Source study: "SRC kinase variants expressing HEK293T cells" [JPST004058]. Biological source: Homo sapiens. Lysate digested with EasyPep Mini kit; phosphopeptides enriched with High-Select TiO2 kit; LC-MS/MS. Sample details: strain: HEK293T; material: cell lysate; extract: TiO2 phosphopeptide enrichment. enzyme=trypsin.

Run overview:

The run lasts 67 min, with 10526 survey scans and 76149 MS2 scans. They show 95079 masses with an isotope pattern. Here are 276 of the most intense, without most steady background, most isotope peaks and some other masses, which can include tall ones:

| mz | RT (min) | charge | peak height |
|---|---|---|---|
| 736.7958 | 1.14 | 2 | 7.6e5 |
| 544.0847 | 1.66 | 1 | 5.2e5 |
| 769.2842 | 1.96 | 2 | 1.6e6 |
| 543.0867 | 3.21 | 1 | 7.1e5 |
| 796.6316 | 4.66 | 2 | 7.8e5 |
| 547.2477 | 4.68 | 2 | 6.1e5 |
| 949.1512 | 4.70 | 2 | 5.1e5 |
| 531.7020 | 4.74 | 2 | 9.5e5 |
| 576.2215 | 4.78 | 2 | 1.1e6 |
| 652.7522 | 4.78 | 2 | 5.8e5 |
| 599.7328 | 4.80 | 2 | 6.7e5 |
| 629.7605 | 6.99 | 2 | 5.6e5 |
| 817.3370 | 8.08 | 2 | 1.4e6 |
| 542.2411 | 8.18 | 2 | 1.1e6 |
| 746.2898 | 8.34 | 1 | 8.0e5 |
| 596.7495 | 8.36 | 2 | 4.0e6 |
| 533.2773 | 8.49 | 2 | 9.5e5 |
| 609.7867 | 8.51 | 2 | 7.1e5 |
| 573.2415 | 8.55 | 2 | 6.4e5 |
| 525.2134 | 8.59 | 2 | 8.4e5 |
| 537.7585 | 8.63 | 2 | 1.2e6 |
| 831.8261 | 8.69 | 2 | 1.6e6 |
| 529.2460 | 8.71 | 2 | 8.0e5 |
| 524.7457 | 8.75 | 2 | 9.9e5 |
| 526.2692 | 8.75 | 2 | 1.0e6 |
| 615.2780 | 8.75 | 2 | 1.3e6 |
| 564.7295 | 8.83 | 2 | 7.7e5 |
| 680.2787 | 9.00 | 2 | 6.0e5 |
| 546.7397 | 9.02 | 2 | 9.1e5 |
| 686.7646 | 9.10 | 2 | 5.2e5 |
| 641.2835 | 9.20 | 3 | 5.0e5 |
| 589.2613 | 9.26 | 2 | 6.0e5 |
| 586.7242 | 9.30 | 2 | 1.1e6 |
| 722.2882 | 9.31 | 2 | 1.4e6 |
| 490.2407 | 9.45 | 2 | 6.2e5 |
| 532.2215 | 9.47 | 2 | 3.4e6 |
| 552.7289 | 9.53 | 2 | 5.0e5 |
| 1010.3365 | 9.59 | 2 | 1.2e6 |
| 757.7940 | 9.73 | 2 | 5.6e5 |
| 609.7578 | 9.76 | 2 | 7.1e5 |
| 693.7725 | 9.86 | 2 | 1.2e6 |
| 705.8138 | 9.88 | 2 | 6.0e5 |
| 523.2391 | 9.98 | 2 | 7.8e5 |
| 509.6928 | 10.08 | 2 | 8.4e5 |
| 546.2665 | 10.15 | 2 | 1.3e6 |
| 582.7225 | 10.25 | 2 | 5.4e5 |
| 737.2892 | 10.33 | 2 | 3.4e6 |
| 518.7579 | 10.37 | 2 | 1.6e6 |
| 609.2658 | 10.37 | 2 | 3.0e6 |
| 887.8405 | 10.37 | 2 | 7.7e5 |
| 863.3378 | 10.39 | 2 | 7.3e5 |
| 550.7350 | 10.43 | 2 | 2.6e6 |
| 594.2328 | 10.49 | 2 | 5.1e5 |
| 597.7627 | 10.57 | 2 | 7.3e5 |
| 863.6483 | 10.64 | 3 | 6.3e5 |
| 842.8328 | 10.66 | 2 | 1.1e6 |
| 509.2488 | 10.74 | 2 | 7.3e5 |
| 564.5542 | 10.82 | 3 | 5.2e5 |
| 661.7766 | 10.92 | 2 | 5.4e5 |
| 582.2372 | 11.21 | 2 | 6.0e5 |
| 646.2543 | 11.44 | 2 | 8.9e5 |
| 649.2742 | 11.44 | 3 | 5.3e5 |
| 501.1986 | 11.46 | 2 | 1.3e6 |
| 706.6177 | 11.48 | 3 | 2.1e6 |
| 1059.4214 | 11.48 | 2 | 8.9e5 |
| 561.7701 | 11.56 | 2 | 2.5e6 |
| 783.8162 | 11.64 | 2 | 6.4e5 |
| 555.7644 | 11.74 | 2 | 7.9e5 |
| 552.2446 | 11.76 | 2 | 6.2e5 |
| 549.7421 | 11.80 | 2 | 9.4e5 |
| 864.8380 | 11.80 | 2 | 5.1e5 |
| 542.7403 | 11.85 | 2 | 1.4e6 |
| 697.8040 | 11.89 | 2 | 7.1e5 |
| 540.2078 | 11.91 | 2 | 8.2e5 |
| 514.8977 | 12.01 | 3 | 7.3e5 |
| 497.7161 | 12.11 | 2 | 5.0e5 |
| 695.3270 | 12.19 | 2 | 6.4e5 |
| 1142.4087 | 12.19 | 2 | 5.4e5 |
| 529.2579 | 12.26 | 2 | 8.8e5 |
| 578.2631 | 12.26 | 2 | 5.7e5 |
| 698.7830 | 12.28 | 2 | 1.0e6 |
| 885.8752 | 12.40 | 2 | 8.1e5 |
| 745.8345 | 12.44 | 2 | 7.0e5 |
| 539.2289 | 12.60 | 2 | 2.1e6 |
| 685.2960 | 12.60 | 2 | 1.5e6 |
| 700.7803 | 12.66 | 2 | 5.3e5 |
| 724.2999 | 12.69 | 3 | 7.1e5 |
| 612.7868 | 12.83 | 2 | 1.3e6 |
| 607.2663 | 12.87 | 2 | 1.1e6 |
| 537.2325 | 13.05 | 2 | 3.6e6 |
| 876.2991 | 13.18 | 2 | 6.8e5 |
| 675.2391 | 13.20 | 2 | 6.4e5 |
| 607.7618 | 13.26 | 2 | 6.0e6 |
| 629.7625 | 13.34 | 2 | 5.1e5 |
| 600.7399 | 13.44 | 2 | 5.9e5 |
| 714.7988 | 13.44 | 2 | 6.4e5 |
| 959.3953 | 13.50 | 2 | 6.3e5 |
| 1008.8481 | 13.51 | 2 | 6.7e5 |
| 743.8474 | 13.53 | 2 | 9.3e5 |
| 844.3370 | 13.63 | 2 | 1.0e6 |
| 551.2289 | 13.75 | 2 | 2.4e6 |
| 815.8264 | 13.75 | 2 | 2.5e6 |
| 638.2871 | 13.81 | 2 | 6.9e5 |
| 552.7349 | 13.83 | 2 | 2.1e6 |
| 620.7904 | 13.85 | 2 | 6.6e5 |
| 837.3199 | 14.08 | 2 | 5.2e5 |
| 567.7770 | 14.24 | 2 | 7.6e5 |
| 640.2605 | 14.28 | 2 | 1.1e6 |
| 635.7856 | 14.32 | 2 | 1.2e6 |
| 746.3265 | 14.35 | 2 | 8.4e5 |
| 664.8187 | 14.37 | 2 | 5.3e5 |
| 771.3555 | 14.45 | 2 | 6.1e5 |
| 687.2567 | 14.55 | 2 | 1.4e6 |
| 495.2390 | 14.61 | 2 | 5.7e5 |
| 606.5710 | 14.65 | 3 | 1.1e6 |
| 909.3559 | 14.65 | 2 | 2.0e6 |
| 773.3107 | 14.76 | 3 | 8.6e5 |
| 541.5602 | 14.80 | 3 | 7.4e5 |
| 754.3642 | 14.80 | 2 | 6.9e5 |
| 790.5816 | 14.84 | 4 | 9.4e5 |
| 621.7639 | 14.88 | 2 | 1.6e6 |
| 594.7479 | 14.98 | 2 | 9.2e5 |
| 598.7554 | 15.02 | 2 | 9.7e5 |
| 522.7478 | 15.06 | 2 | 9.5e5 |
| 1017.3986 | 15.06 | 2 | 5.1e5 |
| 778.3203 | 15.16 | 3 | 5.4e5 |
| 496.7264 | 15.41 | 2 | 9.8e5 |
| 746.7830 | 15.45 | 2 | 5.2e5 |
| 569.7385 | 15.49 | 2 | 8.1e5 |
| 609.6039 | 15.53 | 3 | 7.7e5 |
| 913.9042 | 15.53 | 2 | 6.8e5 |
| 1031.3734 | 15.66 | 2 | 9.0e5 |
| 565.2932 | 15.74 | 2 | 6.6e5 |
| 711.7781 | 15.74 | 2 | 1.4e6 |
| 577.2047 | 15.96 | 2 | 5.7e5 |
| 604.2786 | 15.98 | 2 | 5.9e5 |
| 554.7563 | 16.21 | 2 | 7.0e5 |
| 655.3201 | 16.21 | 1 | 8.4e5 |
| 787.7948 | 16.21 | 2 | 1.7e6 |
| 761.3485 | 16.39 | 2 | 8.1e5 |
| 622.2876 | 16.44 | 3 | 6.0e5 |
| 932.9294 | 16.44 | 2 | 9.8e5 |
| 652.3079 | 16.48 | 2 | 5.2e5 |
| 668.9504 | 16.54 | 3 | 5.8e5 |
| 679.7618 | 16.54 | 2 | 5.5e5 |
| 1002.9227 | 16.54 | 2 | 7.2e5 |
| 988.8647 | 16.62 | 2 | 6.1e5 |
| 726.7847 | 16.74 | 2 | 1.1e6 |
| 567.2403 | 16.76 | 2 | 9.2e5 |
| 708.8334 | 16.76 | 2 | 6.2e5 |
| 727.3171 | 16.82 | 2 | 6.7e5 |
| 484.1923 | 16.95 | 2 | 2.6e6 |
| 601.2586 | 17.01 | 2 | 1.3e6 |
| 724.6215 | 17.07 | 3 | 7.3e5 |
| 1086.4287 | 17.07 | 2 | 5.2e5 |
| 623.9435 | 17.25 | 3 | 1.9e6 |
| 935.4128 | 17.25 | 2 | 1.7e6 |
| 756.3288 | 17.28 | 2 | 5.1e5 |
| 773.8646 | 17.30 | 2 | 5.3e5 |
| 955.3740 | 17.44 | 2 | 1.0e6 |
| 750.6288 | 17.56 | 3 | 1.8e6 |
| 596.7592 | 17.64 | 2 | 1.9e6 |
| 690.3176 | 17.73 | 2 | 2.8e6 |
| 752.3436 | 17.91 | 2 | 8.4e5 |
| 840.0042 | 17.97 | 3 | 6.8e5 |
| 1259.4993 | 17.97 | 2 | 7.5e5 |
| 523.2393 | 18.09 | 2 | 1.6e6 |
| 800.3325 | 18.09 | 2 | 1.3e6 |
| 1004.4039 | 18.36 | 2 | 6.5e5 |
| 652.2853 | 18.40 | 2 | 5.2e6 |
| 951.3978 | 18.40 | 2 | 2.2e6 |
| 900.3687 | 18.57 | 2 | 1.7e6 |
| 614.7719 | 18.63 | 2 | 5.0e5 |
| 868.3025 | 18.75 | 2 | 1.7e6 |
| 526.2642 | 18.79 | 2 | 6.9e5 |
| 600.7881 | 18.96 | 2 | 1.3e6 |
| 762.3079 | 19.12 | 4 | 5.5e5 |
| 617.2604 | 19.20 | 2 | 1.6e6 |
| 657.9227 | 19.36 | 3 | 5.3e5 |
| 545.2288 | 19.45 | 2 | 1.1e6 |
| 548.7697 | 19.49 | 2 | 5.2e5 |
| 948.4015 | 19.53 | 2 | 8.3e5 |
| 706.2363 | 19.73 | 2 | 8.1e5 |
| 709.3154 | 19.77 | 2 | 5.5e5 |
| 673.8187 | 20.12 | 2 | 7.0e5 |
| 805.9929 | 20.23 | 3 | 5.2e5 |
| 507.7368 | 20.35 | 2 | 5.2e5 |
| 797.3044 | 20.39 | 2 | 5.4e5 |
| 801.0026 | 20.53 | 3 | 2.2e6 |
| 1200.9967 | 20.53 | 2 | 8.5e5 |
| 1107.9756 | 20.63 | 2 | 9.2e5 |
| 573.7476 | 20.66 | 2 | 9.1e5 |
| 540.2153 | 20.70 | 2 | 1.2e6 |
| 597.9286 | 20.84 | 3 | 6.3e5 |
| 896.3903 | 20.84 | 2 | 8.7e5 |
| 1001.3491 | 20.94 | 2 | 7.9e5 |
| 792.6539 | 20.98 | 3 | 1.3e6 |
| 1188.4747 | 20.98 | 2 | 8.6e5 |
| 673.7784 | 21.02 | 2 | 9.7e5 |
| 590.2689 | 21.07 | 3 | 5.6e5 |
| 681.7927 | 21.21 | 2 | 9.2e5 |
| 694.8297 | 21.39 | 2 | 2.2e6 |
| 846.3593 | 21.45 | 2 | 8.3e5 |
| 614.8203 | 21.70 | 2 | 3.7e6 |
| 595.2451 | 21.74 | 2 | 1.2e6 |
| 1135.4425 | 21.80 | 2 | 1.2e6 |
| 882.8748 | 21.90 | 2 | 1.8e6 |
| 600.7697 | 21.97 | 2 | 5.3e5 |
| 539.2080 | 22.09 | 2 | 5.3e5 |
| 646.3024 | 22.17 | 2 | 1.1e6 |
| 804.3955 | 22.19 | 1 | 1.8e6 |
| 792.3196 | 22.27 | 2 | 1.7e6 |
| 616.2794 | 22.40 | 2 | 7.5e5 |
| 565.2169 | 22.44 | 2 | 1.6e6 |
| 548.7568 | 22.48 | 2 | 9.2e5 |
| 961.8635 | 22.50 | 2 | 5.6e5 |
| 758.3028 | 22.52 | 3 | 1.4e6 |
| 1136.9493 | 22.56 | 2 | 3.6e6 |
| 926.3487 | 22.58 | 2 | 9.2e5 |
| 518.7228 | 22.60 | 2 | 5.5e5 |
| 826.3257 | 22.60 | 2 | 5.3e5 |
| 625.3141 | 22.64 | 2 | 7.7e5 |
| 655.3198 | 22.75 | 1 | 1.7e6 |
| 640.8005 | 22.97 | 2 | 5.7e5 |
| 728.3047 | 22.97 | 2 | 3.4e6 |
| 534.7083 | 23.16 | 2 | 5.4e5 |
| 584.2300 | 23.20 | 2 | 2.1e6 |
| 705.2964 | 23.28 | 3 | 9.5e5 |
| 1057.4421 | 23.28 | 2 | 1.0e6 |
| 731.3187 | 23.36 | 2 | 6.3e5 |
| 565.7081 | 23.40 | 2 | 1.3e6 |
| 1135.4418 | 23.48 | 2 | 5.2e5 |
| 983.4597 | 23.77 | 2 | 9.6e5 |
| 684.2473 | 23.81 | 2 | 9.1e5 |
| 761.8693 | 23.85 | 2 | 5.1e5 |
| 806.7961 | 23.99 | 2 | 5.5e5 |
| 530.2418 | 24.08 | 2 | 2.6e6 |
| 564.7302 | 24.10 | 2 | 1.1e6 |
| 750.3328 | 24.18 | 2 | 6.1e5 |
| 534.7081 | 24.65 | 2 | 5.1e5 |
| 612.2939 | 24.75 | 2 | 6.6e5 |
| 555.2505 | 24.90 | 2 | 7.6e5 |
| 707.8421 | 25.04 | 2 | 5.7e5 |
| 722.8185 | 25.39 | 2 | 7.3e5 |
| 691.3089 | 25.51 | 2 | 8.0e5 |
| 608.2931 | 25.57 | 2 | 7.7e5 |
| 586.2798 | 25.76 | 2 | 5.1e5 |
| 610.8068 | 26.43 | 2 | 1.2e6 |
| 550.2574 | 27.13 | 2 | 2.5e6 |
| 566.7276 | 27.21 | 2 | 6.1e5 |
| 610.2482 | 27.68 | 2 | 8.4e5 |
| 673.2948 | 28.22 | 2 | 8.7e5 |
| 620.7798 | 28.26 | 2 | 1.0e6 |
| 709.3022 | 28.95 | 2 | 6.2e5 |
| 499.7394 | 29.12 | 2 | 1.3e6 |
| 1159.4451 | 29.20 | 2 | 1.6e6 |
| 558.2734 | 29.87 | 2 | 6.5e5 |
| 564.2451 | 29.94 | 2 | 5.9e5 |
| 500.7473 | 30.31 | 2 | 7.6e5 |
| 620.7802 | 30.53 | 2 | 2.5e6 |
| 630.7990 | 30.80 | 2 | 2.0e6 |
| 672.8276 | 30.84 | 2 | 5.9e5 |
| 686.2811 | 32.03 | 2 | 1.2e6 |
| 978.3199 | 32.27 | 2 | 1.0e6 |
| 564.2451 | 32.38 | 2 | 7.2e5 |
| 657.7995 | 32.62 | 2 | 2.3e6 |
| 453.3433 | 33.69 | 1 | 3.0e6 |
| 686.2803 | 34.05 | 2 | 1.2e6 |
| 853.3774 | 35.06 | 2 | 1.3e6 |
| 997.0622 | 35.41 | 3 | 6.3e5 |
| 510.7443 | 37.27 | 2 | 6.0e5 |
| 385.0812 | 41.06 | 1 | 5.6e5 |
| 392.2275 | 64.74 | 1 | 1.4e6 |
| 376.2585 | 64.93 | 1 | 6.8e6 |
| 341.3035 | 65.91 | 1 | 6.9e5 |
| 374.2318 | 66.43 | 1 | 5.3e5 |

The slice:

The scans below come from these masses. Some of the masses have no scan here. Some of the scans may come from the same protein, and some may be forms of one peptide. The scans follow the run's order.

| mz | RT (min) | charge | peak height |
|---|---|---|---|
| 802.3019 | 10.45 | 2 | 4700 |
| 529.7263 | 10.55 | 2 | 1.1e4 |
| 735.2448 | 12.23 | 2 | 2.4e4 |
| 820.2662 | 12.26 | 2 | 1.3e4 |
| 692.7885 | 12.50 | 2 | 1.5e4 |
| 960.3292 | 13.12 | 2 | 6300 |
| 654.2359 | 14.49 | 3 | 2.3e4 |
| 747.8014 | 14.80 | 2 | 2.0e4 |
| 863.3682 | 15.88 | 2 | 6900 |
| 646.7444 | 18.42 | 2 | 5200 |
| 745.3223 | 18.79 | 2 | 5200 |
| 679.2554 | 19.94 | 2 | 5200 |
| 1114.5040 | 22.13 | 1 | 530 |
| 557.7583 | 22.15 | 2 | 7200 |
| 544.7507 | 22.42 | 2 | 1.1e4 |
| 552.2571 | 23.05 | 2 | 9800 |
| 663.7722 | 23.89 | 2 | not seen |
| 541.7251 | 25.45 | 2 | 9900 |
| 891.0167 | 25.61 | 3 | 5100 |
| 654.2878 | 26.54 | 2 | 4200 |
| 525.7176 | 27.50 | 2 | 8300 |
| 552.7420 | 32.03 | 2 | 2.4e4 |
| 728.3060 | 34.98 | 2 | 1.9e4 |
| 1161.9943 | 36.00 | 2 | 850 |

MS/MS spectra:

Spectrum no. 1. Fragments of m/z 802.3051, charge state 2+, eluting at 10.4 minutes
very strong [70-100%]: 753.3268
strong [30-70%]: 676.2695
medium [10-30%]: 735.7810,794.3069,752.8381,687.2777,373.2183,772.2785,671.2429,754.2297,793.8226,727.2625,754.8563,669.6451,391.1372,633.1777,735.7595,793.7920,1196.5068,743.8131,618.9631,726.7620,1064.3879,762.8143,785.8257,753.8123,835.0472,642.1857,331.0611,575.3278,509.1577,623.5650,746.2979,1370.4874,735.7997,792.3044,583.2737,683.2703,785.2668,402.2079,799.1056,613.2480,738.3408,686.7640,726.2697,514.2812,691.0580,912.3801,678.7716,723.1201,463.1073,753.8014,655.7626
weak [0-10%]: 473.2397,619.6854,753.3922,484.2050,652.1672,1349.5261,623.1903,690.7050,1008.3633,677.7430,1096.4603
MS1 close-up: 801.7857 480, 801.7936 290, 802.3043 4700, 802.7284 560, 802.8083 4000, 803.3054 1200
Top candidate: RGSEMDNNC[Carbamidomethyl]S[Phospho]PTR
ID confidence: 0.90
Not ruled out: n/a
From: Methyl-CpG-binding domain protein 4 (MBD4, O95243)
Marked peaks:
* 373.2183 = y3
* 676.2695 = b6
* 753.3268 = p-H3PO4++
* 793.7920 = p-NH3++
* 1064.3879 = b9
* 1349.5261 = y12-H3PO4

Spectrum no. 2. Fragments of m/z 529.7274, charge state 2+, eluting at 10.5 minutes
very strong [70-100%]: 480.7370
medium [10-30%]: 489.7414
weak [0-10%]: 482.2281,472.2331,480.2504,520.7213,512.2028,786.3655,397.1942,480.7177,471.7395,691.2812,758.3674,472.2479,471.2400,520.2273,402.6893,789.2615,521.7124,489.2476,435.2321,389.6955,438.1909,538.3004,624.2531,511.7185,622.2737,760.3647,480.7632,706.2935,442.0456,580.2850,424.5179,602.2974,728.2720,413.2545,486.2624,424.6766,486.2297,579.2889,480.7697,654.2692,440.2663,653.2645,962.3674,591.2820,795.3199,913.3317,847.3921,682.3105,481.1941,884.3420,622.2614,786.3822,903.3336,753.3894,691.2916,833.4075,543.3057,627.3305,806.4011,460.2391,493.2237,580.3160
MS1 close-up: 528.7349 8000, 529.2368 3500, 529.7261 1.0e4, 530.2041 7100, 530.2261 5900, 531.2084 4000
Top candidate: RLS[Phospho]ESAC[Carbamidomethyl]R
ID confidence: 0.90
Not ruled out: RLSES[Phospho]AC[Carbamidomethyl]R 0.10
Too few site-determining ions to place the modification firmly.
From: Son of sevenless homolog 1 (SOS1, Q07889)
Marked peaks, assuming the first:
* 402.6893 = y7-H3PO4++
* 480.7370 = p-H3PO4++
* 493.2237 = y4
* 520.7213 = p-H2O++
* 622.2614 = y5
* 653.2645 = b5
* 691.2812 = y6-H3PO4
* 706.2935 = b6-H2O
* 786.3655 = b7-H3PO4
* 789.2615 = y6
* 884.3420 = b7

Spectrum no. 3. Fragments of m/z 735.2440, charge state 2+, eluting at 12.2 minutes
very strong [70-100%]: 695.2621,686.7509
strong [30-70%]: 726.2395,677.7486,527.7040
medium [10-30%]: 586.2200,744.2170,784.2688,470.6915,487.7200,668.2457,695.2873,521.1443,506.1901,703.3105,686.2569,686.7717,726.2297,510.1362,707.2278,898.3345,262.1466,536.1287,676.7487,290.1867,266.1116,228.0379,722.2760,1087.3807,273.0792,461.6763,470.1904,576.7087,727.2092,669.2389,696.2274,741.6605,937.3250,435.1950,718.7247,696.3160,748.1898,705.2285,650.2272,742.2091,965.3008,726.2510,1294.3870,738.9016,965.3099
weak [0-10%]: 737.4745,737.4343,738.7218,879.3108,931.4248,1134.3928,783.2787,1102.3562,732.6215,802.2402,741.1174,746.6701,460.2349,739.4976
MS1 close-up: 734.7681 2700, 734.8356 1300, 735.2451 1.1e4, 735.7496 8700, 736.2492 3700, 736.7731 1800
Top candidate: GY[Phospho]DDRDYY[Phospho]SR
ID confidence: 0.90
Not ruled out: GY[Phospho]DDRDY[Phospho]YSR 0.05
Too few site-determining ions to place the modification firmly.
From: Transformer-2 protein homolog beta (TRA2B, P62995)
Marked peaks, assuming the first:
* 461.6763 = y6-NH3++
* 470.1904 = y6++
* 527.7040 = y7++
* 576.7087 = y8-NH3++
* 650.2272 = y4-H2O
* 668.2457 = y4
* 686.2569 = p-H3PO4++
* 726.2395 = p-H2O++
* 783.2787 = y5
* 802.2402 = b6
* 965.3008 = b7

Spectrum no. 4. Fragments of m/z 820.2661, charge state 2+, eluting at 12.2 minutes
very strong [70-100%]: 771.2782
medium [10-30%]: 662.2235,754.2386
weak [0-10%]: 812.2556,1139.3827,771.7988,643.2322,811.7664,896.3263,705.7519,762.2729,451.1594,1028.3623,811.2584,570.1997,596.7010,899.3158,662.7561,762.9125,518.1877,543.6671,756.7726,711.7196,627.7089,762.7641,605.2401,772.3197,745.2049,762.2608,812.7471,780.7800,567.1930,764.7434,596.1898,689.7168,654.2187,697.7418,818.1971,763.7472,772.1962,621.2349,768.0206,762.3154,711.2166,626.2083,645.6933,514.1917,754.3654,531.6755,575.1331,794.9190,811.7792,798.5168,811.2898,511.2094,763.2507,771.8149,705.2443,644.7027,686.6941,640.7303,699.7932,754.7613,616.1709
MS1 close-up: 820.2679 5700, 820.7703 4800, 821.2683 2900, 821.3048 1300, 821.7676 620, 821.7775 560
Top candidate: FAS[Phospho]DDEHDEHDEN
ID confidence: 0.99
Not ruled out: n/a
From: Lupus La protein (SSB, P05455)
Marked peaks:
* 514.1917 = y4
* 518.1877 = b5-H3PO4
* 570.1997 = y9++
* 616.1709 = b5
* 626.2083 = y5-NH3
* 627.7089 = y10++
* 640.7303 = b11-H3PO4++
* 643.2322 = y5
* 662.2235 = y11-H3PO4++
* 689.7168 = b11++
* 697.7418 = y12-H3PO4++
* 705.2443 = b12-H3PO4++
* 711.2166 = y11++
* 711.7196 = y11++ isotope
* 745.2049 = b6
* 754.2386 = b12++
* 771.2782 = p-H3PO4++
* 811.2584 = p-H2O++
* 811.7664 = p-H2O++ isotope
* 899.3158 = b8-H3PO4
* 1028.3623 = b9-H3PO4
* 1139.3827 = y9

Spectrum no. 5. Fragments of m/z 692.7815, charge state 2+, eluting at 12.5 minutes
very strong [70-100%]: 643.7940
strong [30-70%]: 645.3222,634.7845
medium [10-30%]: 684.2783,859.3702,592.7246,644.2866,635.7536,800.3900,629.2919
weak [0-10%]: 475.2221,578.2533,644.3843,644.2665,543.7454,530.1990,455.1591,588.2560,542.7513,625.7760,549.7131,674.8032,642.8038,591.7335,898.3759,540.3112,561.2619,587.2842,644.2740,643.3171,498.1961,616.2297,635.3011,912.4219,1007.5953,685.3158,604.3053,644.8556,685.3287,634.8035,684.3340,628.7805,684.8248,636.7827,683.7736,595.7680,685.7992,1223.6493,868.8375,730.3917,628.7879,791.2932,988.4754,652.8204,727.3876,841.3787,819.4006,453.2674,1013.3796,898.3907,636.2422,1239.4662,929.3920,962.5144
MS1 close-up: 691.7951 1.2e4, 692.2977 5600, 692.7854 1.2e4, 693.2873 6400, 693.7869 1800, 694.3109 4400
Top candidate: LSSS[Phospho]ASREPY[Phospho]K
ID confidence: 0.45
Not ruled out: LSS[Phospho]SASREPY[Phospho]K 0.45; LSSSAS[Phospho]REPY[Phospho]K 0.05
Too few site-determining ions to place the modification firmly.
From: YTH domain-containing protein 1 (YTHDC1, Q96MU7)
Marked peaks, assuming the first:
* 455.1591 = b4
* 592.7246 = y9++
* 616.2297 = y4
* 636.2422 = y10++
* 643.7940 = p-H3PO4++
* 683.7736 = p-H2O++
* 684.2783 = p-NH3++
* 800.3900 = b8-H3PO4
* 859.3702 = y6
* 898.3759 = b8

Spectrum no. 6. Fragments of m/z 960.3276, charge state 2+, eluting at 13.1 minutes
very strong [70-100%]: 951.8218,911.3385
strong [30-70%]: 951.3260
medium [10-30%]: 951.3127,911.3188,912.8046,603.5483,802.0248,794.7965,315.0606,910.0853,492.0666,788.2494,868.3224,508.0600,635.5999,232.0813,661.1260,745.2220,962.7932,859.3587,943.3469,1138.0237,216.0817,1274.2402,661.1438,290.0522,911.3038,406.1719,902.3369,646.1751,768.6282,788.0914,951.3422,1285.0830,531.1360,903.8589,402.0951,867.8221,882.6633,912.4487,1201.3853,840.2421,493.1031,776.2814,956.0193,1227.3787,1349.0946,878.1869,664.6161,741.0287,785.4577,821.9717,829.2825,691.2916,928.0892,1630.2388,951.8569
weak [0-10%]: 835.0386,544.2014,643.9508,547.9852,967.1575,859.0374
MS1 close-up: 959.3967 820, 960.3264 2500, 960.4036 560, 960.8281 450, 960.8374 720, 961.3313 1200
Top candidate: EDAEHHPDEDVDESES[Phospho]
ID confidence: 0.55
Not ruled out: EDAEHHPDEDVDES[Phospho]ES 0.35
Too few site-determining ions to place the modification firmly.
From: Crooked neck-like protein 1 (CRNKL1, Q9BZJ0)
Marked peaks, assuming the first:
* 315.0606 = y2
* 402.0951 = y3
* 531.1360 = y4
* 646.1751 = y5
* 745.2220 = y6
* 829.2825 = y14-H2O++
* 867.8221 = b15++
* 868.3224 = b15++ isotope
* 911.3385 = p-H3PO4++
* 951.3260 = p-H2O++
* 951.8218 = p-NH3++
* 1201.3853 = y10

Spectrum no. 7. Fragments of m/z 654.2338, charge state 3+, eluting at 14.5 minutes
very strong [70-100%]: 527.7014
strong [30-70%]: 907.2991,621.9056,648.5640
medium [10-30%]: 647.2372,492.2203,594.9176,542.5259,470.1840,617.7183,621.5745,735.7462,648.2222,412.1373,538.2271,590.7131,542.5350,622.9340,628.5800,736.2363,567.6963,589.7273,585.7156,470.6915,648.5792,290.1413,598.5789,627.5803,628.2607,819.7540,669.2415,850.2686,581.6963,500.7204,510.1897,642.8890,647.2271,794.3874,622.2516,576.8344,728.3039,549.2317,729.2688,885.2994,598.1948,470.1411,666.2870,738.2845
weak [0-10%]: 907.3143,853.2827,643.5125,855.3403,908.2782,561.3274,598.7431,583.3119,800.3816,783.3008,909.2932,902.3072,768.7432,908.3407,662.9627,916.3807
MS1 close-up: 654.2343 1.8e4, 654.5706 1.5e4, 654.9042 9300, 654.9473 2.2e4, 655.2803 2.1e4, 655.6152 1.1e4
Top candidate: GYDRGY[Phospho]DDRDY[Phospho]YSR
ID confidence: 0.70
Not ruled out: GY[Phospho]DRGYDDRDY[Phospho]YSR 0.15; GYDRGY[Phospho]DDRDYY[Phospho]SR 0.05
Too few site-determining ions to place the modification firmly.
From: Transformer-2 protein homolog beta (TRA2B, P62995)
Marked peaks, assuming the first:
* 470.1840 = y6++
* 492.2203 = b4
* 527.7014 = y7++
* 542.5259 = y11+++
* 549.2317 = b5
* 589.7273 = b9++
* 621.5745 = p-H3PO4+++
* 621.9056 = p-H3PO4+++ isotope
* 647.2271 = b10++
* 648.2222 = p-H2O+++
* 648.5640 = p-NH3+++
* 768.7432 = b11++
* 850.2686 = b12++
* 907.2991 = b7

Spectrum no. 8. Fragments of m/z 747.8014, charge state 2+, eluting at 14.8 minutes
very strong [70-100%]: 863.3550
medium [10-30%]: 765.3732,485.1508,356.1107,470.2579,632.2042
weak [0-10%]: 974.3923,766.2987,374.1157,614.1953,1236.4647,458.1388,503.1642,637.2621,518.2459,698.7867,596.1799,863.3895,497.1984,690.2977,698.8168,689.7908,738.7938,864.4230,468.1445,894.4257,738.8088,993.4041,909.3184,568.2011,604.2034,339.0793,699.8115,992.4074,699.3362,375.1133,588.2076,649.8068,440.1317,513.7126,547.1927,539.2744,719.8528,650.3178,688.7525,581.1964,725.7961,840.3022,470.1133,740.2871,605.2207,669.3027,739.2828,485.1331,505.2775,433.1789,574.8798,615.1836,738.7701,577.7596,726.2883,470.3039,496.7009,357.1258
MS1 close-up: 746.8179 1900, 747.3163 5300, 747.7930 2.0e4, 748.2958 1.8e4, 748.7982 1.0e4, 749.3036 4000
Top candidate: T[Phospho]YDRDNSGMIDK
ID confidence: 0.35
Not ruled out: TY[Phospho]DRDNSGMIDK 0.25
Too few site-determining ions to place the modification firmly.
From: Programmed cell death protein 6 (PDCD6, O75340), if the peptide is right
Marked peaks, assuming the first:
* 458.1388 = b7-NH3++
* 518.2459 = y9++
* 650.3178 = y6
* 698.8168 = p-H3PO4++
* 738.7938 = p-H2O++
* 739.2828 = p-NH3++

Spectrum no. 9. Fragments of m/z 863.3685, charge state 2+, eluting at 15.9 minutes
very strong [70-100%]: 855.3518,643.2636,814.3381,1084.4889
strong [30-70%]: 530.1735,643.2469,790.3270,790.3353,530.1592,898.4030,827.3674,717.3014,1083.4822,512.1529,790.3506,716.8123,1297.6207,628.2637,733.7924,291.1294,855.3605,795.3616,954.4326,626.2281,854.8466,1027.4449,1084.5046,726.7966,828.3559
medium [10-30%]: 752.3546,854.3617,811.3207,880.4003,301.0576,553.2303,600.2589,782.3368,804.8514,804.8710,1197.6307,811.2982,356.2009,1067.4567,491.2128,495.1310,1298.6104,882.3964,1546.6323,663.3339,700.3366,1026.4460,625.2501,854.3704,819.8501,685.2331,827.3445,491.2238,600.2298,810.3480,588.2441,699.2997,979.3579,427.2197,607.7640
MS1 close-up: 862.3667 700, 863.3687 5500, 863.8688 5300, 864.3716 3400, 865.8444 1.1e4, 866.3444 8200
Top candidate: Y[Phospho]GQTLGQAQAHSQEQ
ID confidence: 0.80
Not ruled out: YGQT[Phospho]LGQAQAHSQEQ 0.15
Too few site-determining ions to place the modification firmly.
From: Far upstream element-binding protein 3 (FUBP3, Q96I24)
Marked peaks, assuming the first:
* 301.0576 = b2
* 491.2128 = y4
* 512.1529 = b4-H2O
* 530.1592 = b4
* 625.2501 = b5-H2O
* 626.2281 = b5-NH3
* 628.2637 = y5
* 643.2469 = b5
* 699.2997 = y6
* 716.8123 = b13-H2O++
* 717.3014 = b13-NH3++
* 790.3270 = b14++
* 810.3480 = y7-NH3
* 811.2982 = b7-NH3
* 827.3674 = y7
* 854.3617 = p-H2O++
* 854.8466 = p-NH3++
* 880.4003 = y8-H2O
* 898.4030 = y8
* 1026.4460 = y9
* 1027.4449 = b9
* 1083.4822 = y10
* 1297.6207 = y12

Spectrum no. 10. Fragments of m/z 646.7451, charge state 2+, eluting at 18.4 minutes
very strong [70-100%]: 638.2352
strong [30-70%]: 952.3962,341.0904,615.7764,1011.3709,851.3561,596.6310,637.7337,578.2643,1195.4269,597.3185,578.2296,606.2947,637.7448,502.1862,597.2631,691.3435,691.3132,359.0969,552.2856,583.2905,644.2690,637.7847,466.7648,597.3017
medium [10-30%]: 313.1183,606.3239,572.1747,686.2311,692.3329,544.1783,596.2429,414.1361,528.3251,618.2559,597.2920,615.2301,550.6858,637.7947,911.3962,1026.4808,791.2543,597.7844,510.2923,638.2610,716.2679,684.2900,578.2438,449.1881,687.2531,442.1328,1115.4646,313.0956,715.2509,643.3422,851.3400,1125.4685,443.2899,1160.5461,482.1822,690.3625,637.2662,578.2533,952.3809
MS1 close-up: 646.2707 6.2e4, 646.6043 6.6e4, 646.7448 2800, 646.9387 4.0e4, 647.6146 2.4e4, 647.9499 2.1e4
Top candidate: PY[Phospho]TC[Carbamidomethyl]LEC[Carbamidomethyl]NR
ID confidence: 0.99
Not ruled out: n/a
From: Zinc finger protein 689 (ZNF689, Q96CS4)
Marked peaks:
* 313.0956 = a2
* 341.0904 = b2
* 414.1361 = a3
* 442.1328 = b3
* 449.1881 = y3
* 578.2296 = y4
* 637.7337 = p-H2O++
* 638.2352 = p-NH3++
* 687.2531 = a5
* 691.3132 = y5
* 715.2509 = b5
* 851.3561 = y6
* 952.3962 = y7
* 1195.4269 = y8

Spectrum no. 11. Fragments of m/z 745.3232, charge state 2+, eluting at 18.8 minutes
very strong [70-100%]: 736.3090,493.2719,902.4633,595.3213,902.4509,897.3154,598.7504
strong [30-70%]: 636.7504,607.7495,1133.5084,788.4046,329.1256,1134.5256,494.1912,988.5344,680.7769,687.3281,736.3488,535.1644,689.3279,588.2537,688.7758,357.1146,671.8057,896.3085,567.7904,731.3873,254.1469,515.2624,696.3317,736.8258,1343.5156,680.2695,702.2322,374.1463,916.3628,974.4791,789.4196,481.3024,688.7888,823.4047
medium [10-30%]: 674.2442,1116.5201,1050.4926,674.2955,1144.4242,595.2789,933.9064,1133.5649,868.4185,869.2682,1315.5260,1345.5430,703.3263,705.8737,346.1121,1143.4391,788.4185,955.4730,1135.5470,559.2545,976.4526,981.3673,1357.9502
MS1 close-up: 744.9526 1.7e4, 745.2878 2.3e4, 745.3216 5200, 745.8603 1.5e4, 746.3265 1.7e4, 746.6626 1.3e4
Top candidate: LY[Phospho]C[Carbamidomethyl]ANGHTFQAK
ID confidence: 0.99
Not ruled out: n/a
From: Protein kinase C iota type (PRKCI, P41743)
Marked peaks:
* 329.1256 = a2
* 357.1146 = b2
* 493.2719 = y4
* 636.7504 = b10++
* 680.2695 = y11-NH3++
* 680.7769 = y11-NH3++ isotope
* 688.7758 = y11++
* 696.3317 = p-H3PO4++
* 702.2322 = b5
* 731.3873 = y6
* 736.3090 = p-H2O++
* 788.4046 = y7
* 896.3085 = b7
* 902.4509 = y8
* 955.4730 = y9-H2O
* 1133.5084 = y10
* 1144.4242 = b9
* 1315.5260 = a11
* 1343.5156 = b11

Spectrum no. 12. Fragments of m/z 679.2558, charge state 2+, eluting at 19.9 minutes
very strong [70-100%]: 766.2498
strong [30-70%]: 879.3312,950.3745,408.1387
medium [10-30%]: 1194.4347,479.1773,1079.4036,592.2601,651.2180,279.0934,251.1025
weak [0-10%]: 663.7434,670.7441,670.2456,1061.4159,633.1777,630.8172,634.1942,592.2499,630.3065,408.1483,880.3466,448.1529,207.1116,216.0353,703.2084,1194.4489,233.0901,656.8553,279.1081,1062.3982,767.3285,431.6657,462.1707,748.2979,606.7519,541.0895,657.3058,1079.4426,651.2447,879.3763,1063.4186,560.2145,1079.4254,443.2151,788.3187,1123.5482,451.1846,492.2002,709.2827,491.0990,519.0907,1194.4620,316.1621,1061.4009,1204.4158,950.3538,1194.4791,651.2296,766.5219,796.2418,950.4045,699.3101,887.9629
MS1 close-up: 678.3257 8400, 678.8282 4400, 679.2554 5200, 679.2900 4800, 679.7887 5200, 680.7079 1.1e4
Top candidate: YDEAIDC[Carbamidomethyl]Y[Phospho]TK
ID confidence: 0.99
Not ruled out: n/a
From: RNA polymerase II-associated protein 3 (RPAP3, Q9H6T3)
Marked peaks:
* 251.1025 = a2
* 279.0934 = b2
* 408.1387 = b3
* 451.1846 = a4
* 479.1773 = b4
* 519.0907 = int. DC[Carbamidomethyl]Y[Phospho]
* 592.2601 = b5
* 634.1942 = y4-NH3
* 651.2180 = y4
* 670.2456 = p-H2O++
* 670.7441 = p-NH3++
* 766.2498 = y5
* 879.3312 = y6
* 950.3745 = y7
* 1061.4009 = y8-H2O
* 1062.3982 = y8-NH3
* 1079.4036 = y8
* 1194.4347 = y9

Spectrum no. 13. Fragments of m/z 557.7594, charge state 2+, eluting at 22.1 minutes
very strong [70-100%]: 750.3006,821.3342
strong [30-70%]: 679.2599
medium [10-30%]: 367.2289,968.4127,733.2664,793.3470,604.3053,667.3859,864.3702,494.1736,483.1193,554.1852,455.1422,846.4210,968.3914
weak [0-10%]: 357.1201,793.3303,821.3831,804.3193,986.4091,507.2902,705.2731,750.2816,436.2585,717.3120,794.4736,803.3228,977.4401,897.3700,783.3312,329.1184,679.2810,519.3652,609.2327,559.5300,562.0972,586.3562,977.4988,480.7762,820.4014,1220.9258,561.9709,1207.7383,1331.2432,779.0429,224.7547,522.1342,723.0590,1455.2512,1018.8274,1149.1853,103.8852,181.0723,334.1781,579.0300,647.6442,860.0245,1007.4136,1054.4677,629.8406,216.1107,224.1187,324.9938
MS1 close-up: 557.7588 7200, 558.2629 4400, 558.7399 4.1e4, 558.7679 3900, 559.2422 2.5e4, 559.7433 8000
Top candidate: HLY[Phospho]NAAAFK
ID confidence: 0.99
Not ruled out: n/a
From: Interferon-related developmental regulator 2 (IFRD2, Q12894)
Marked peaks:
* 357.1201 = int. LY[Phospho]
* 436.2585 = y4
* 494.1736 = b3
* 507.2902 = y5
* 604.3053 = y6-NH3
* 679.2599 = b5
* 733.2664 = b6-NH3
* 750.3006 = b6
* 803.3228 = b7-H2O
* 804.3193 = b7-NH3
* 821.3342 = b7
* 864.3702 = y7
* 968.4127 = b8
* 977.4401 = y8

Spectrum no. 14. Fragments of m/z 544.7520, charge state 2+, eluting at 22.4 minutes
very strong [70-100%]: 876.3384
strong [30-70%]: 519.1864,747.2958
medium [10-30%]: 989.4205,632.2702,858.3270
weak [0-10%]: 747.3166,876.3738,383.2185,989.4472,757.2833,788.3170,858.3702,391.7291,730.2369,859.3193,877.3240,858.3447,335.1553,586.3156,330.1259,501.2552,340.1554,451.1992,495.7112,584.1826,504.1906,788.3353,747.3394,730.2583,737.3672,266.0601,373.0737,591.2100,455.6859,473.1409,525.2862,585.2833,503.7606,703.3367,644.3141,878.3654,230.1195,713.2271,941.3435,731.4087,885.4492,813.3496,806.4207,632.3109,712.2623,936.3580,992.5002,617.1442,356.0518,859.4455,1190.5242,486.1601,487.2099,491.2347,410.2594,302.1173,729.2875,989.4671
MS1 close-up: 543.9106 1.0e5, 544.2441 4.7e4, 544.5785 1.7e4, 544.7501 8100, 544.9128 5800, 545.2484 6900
Top candidate: VIEDIY[Phospho]EK
ID confidence: 0.99
Not ruled out: n/a
From: RNA helicase aquarius (AQR, O60306)
Marked peaks:
* 486.1601 = int. IY[Phospho]E
* 519.1864 = y3
* 632.2702 = y4
* 729.2875 = y5-H2O
* 747.2958 = y5
* 813.3496 = b6
* 858.3270 = y6-H2O
* 859.3193 = y6-NH3
* 876.3384 = y6
* 989.4205 = y7

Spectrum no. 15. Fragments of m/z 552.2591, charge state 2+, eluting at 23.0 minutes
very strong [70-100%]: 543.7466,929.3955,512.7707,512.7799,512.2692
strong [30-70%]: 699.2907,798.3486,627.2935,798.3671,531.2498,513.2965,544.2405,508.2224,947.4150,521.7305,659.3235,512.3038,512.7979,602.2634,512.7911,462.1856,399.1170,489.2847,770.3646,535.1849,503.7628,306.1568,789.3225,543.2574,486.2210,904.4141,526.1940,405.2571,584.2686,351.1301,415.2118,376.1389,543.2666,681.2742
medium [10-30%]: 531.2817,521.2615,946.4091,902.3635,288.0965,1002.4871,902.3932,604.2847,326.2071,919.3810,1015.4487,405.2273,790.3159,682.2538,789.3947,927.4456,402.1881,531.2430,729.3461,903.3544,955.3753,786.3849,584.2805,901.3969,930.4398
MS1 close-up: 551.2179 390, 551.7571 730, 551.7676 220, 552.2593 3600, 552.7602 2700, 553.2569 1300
Top candidate: ALY[Phospho]RDVMR
ID confidence: 0.99
Not ruled out: n/a
From: Zinc finger protein 689 (ZNF689, Q96CS4) (or a close relative)
Marked peaks:
* 306.1568 = y2
* 405.2273 = y3
* 508.2224 = y7-NH3++
* 543.2574 = p-H2O++
* 543.7466 = p-NH3++
* 584.2686 = b4
* 659.3235 = y5-NH3
* 681.2742 = b5-H2O
* 682.2538 = b5-NH3
* 699.2907 = b5
* 798.3486 = b6
* 901.3969 = a7
* 902.3635 = y6-NH3
* 919.3810 = y6
* 929.3955 = b7
* 1015.4487 = y7-NH3

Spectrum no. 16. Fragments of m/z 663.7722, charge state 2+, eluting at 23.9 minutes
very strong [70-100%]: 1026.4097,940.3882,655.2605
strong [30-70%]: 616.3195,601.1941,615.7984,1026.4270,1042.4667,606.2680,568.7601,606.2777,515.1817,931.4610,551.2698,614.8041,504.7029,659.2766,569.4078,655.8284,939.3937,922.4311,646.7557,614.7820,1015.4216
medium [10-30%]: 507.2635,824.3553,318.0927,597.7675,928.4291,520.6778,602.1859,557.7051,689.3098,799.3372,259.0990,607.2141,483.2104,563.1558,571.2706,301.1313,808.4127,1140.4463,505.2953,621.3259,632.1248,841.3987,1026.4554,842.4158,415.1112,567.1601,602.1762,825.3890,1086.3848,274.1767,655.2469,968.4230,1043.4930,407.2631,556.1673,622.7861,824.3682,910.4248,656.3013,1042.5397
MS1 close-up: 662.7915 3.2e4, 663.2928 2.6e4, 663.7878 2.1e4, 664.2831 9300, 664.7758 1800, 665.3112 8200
Top candidate: WNSDDLNAS[Phospho]PK
ID confidence: 0.90
Not ruled out: n/a
From: TELO2-interacting protein 1 homolog (TTI1, O43156)
Marked peaks:
* 301.1313 = b2
* 318.0927 = int. SDD
* 504.7029 = y9-H2O++
* 601.1941 = b5-NH3
* 614.7820 = p-H3PO4++
* 655.2605 = p-NH3++
* 824.3553 = y7
* 841.3987 = y8-H3PO4
* 928.4291 = y9-H3PO4
* 939.3937 = y8
* 1026.4097 = y9
* 1042.4667 = y10-H3PO4
* 1140.4463 = y10

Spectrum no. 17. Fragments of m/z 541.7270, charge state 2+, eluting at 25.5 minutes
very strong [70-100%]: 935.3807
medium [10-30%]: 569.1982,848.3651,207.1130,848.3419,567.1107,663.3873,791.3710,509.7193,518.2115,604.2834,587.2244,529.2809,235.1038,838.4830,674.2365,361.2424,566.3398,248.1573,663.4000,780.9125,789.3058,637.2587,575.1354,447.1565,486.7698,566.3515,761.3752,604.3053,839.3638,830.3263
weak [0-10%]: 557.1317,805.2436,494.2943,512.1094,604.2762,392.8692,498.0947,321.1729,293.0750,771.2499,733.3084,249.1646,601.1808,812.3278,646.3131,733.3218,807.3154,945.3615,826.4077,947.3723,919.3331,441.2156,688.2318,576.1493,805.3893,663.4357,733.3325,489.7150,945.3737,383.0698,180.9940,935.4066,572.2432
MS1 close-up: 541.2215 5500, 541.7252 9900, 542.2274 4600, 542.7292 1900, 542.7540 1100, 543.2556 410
Top candidate: FSDEY[Phospho]LTK
ID confidence: 0.99
Not ruled out: n/a
From: Methyl-CpG-binding domain protein 4 (MBD4, O95243)
Marked peaks:
* 207.1130 = a2
* 235.1038 = b2
* 248.1573 = y2
* 361.2424 = y3
* 575.1354 = int. SDEY[Phospho]
* 604.2762 = y4
* 733.3218 = y5
* 830.3263 = y6-H2O
* 848.3419 = y6
* 935.3807 = y7

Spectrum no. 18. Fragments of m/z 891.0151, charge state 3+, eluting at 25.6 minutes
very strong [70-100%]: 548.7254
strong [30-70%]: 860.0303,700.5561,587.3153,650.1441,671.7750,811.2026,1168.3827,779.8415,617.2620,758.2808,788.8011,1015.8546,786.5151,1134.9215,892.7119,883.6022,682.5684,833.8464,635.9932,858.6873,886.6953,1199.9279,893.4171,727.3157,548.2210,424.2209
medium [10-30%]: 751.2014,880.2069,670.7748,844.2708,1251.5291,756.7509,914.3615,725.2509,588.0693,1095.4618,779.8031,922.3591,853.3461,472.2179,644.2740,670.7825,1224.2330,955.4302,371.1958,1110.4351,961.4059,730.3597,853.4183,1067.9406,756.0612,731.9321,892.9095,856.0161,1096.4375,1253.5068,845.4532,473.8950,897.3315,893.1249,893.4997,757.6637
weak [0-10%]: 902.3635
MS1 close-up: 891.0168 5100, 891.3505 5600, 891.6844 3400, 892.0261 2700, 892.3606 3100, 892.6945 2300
Top candidate: SRSLS[Phospho]NS[Phospho]NPDISGTPTS[Phospho]PDDEVR
ID confidence: 0.10
Not ruled out: S[Phospho]RSLSNS[Phospho]NPDISGTPTS[Phospho]PDDEVR 0.10; SRS[Phospho]LSNS[Phospho]NPDISGTPTS[Phospho]PDDEVR 0.10; S[Phospho]RSLS[Phospho]NSNPDISGTPTS[Phospho]PDDEVR 0.05
Too few site-determining ions to place the modification firmly.
From: Dedicator of cytokinesis protein 7 (DOCK7, Q96N67), if the peptide is right
Marked peaks, assuming the first:
* 548.2210 = y9++
* 617.2620 = b11-H3PO4++
* 670.7748 = y12++
* 727.3157 = y13++
* 779.8031 = b14-H2O++
* 788.8011 = b14++
* 897.3315 = y7
* 922.3591 = b17-H3PO4++
* 1134.9215 = b20++
* 1253.5068 = y11

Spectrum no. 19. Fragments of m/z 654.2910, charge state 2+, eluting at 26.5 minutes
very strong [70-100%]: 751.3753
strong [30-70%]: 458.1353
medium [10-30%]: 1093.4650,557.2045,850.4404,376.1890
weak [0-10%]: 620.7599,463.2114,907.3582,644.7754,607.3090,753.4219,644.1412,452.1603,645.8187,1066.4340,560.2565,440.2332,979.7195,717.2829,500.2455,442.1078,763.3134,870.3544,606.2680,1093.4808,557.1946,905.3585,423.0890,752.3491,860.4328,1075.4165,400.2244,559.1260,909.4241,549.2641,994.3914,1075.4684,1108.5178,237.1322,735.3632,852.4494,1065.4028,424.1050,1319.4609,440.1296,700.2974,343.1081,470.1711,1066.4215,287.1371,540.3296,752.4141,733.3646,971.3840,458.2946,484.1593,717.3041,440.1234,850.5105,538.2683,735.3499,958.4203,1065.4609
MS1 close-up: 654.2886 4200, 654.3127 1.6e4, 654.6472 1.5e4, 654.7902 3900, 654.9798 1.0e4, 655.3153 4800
Top candidate: DVY[Phospho]VPNTTYR
ID confidence: 0.90
Not ruled out: n/a
From: Dedicator of cytokinesis protein 7 (DOCK7, Q96N67)
Marked peaks:
* 343.1081 = int. VY[Phospho]
* 376.1890 = y6++
* 440.1234 = b3-H2O
* 458.1353 = b3
* 557.2045 = b4
* 733.3646 = y6-H2O
* 751.3753 = y6
* 850.4404 = y7
* 1075.4684 = y8-H2O
* 1093.4650 = y8

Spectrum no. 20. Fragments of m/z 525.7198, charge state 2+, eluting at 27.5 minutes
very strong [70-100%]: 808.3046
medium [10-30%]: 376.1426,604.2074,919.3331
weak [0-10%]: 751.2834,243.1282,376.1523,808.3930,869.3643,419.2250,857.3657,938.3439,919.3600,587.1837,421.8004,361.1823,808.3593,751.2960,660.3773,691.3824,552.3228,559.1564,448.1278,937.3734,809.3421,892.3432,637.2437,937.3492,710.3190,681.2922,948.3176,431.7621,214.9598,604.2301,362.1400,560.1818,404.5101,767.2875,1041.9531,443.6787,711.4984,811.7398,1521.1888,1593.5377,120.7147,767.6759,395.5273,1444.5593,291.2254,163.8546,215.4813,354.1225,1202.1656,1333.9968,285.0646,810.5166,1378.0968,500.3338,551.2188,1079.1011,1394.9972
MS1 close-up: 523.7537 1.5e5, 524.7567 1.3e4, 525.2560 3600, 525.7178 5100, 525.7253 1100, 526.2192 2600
Top candidate: LEGFY[Phospho]GER
ID confidence: 0.99
Not ruled out: n/a
From: Dedicator of cytokinesis protein 7 (DOCK7, Q96N67)
Marked peaks:
* 361.1823 = y3
* 376.1426 = y5++
* 448.1278 = int. GFY[Phospho]
* 587.1837 = y4-NH3
* 604.2074 = y4
* 751.2834 = y5
* 808.3046 = y6
* 919.3331 = y7-H2O
* 937.3492 = y7

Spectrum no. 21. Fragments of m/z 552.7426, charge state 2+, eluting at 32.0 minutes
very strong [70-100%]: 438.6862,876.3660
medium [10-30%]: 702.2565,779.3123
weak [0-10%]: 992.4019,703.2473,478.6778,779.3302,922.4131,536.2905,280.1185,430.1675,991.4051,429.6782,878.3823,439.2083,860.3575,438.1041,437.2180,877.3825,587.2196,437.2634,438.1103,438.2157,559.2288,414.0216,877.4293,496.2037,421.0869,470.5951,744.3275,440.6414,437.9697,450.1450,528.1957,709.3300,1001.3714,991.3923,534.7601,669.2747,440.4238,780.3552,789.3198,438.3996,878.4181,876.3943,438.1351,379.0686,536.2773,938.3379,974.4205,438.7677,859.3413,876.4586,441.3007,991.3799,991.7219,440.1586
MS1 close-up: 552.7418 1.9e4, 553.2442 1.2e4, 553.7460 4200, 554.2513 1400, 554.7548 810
Top candidate: IDPY[Phospho]VFDR
ID confidence: 0.99
Not ruled out: n/a
From: Cytosolic phospholipase A2 (PLA2G4A, P47712)
Marked peaks:
* 429.6782 = y6-H2O++
* 437.2180 = y3
* 438.6862 = y6++
* 440.1586 = int. PY[Phospho]V
* 496.2037 = y7++
* 536.2773 = y4
* 702.2565 = int. PY[Phospho]VFD
* 779.3123 = y5
* 859.3413 = y6-NH3
* 876.3660 = y6
* 991.3923 = y7

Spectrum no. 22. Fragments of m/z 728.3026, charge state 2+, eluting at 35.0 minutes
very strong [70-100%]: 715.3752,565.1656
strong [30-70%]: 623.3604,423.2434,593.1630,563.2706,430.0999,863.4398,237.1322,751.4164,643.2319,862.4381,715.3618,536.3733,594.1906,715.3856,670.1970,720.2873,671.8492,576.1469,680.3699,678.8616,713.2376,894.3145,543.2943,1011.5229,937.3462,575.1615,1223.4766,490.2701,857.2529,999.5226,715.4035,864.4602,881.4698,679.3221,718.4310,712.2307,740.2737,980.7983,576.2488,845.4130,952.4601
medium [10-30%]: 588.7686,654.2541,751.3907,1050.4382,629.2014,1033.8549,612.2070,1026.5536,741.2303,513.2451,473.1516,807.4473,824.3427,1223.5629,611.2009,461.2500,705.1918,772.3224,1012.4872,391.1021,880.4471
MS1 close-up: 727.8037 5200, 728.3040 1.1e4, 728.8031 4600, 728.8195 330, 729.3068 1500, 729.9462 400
Top candidate: YS[Phospho]NMEQSLFTR
ID confidence: 0.85
Not ruled out: Y[Phospho]SNMEQSLFTR 0.10
Too few site-determining ions to place the modification firmly.
From: RNA helicase aquarius (AQR, O60306)
Marked peaks, assuming the first:
* 423.2434 = y3
* 563.2706 = y9++
* 576.1469 = b4
* 623.3604 = y5
* 679.3221 = p-H3PO4++
* 705.1918 = b5
* 751.4164 = y6
* 862.4381 = y7-H2O
* 863.4398 = y7-NH3
* 880.4471 = y7

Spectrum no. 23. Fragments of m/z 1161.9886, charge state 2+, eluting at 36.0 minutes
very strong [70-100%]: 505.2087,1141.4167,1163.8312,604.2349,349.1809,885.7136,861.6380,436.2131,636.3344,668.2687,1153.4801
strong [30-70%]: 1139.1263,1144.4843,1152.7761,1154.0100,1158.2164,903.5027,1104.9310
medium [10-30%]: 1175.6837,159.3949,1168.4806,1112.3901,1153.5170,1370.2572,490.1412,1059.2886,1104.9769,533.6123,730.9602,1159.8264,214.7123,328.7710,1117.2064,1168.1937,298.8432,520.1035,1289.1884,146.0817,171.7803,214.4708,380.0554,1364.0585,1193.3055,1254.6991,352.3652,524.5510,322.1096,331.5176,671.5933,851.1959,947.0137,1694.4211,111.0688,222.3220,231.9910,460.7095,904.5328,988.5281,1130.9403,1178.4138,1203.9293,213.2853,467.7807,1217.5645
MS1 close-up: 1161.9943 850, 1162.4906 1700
Top candidate: YSEWTSPAEDSS[Phospho]PGISLSSSR
ID confidence: 0.30
Not ruled out: YSEWTSPAEDS[Phospho]SPGISLSSSR 0.15; YSEWTS[Phospho]PAEDSSPGISLSSSR 0.10
Too few site-determining ions to place the modification firmly.
From: RecQ-like DNA helicase BLM (BLM, P54132), if the peptide is right
Marked peaks, assuming the first:
* 349.1809 = y3
* 436.2131 = y4
* 636.3344 = y6
* 903.5027 = y9
* 1153.4801 = p-NH3++

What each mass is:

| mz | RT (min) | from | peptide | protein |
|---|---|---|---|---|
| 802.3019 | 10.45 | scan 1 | RGSEMDNNC[Carbamidomethyl]S[Phospho]PTR | MBD4 |
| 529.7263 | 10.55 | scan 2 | RLS[Phospho]ESAC[Carbamidomethyl]R (site uncertain) | SOS1 |
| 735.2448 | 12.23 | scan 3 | GY[Phospho]DDRDYY[Phospho]SR (site uncertain) | TRA2B |
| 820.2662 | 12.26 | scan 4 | FAS[Phospho]DDEHDEHDEN | SSB |
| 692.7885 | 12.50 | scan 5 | LSSS[Phospho]ASREPY[Phospho]K (site uncertain) | YTHDC1 |
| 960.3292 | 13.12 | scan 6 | EDAEHHPDEDVDESES[Phospho] (site uncertain) | CRNKL1 |
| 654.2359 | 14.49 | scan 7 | GYDRGY[Phospho]DDRDY[Phospho]YSR (site uncertain) | TRA2B |
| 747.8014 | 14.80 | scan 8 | T[Phospho]YDRDNSGMIDK (only a guess) | PDCD6, if the peptide is right |
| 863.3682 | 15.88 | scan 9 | Y[Phospho]GQTLGQAQAHSQEQ (site uncertain) | FUBP3 |
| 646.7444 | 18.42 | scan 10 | PY[Phospho]TC[Carbamidomethyl]LEC[Carbamidomethyl]NR | ZNF689 |
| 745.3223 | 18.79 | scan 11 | LY[Phospho]C[Carbamidomethyl]ANGHTFQAK | PRKCI |
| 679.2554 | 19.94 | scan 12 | YDEAIDC[Carbamidomethyl]Y[Phospho]TK | RPAP3 |
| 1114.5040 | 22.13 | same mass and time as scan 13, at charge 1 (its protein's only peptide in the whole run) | HLY[Phospho]NAAAFK | IFRD2 (rests on one peptide) |
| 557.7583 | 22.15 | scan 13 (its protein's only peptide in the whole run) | HLY[Phospho]NAAAFK | IFRD2 (rests on one peptide) |
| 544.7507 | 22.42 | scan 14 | VIEDIY[Phospho]EK | AQR |
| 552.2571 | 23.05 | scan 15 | ALY[Phospho]RDVMR | ZNF689 (or a close relative) |
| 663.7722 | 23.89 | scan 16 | WNSDDLNAS[Phospho]PK | TTI1 |
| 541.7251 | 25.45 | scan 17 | FSDEY[Phospho]LTK | MBD4 |
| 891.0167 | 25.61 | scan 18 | SRSLS[Phospho]NS[Phospho]NPDISGTPTS[Phospho]PDDEVR (only a guess) | DOCK7, if the peptide is right |
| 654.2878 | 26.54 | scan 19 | DVY[Phospho]VPNTTYR | DOCK7 |
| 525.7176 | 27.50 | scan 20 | LEGFY[Phospho]GER | DOCK7 |
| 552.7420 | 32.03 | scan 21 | IDPY[Phospho]VFDR | PLA2G4A |
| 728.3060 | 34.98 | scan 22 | YS[Phospho]NMEQSLFTR (site uncertain) | AQR |
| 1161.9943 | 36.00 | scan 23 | YSEWTSPAEDSS[Phospho]PGISLSSSR (only a guess) | BLM, if the peptide is right |

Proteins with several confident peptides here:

- Scans 1 and 17: 2 peptides of Methyl-CpG-binding domain protein 4 (MBD4, O95243). These scans cover residues 378-390 and 519-526 of its 580 residues.
- Scans 3 and 7: 2 peptides of Transformer-2 protein homolog beta (TRA2B, P62995). These scans cover residues 225-238 of its 288 residues.
- Scans 10 and 15: 2 peptides of Zinc finger protein 689 (ZNF689, Q96CS4). These scans cover residues 52-59 and 288-296 of its 500 residues. 1 of the peptides could also come from a close relative.
- Scans 14 and 22: 2 peptides of RNA helicase aquarius (AQR, O60306). These scans cover residues 45-52 and 1112-1122 of its 1485 residues.
- Scans 19 and 20: 2 peptides of Dedicator of cytokinesis protein 7 (DOCK7, Q96N67). These scans cover residues 552-561 and 1877-1884 of its 2140 residues. Scan 18 may belong here too.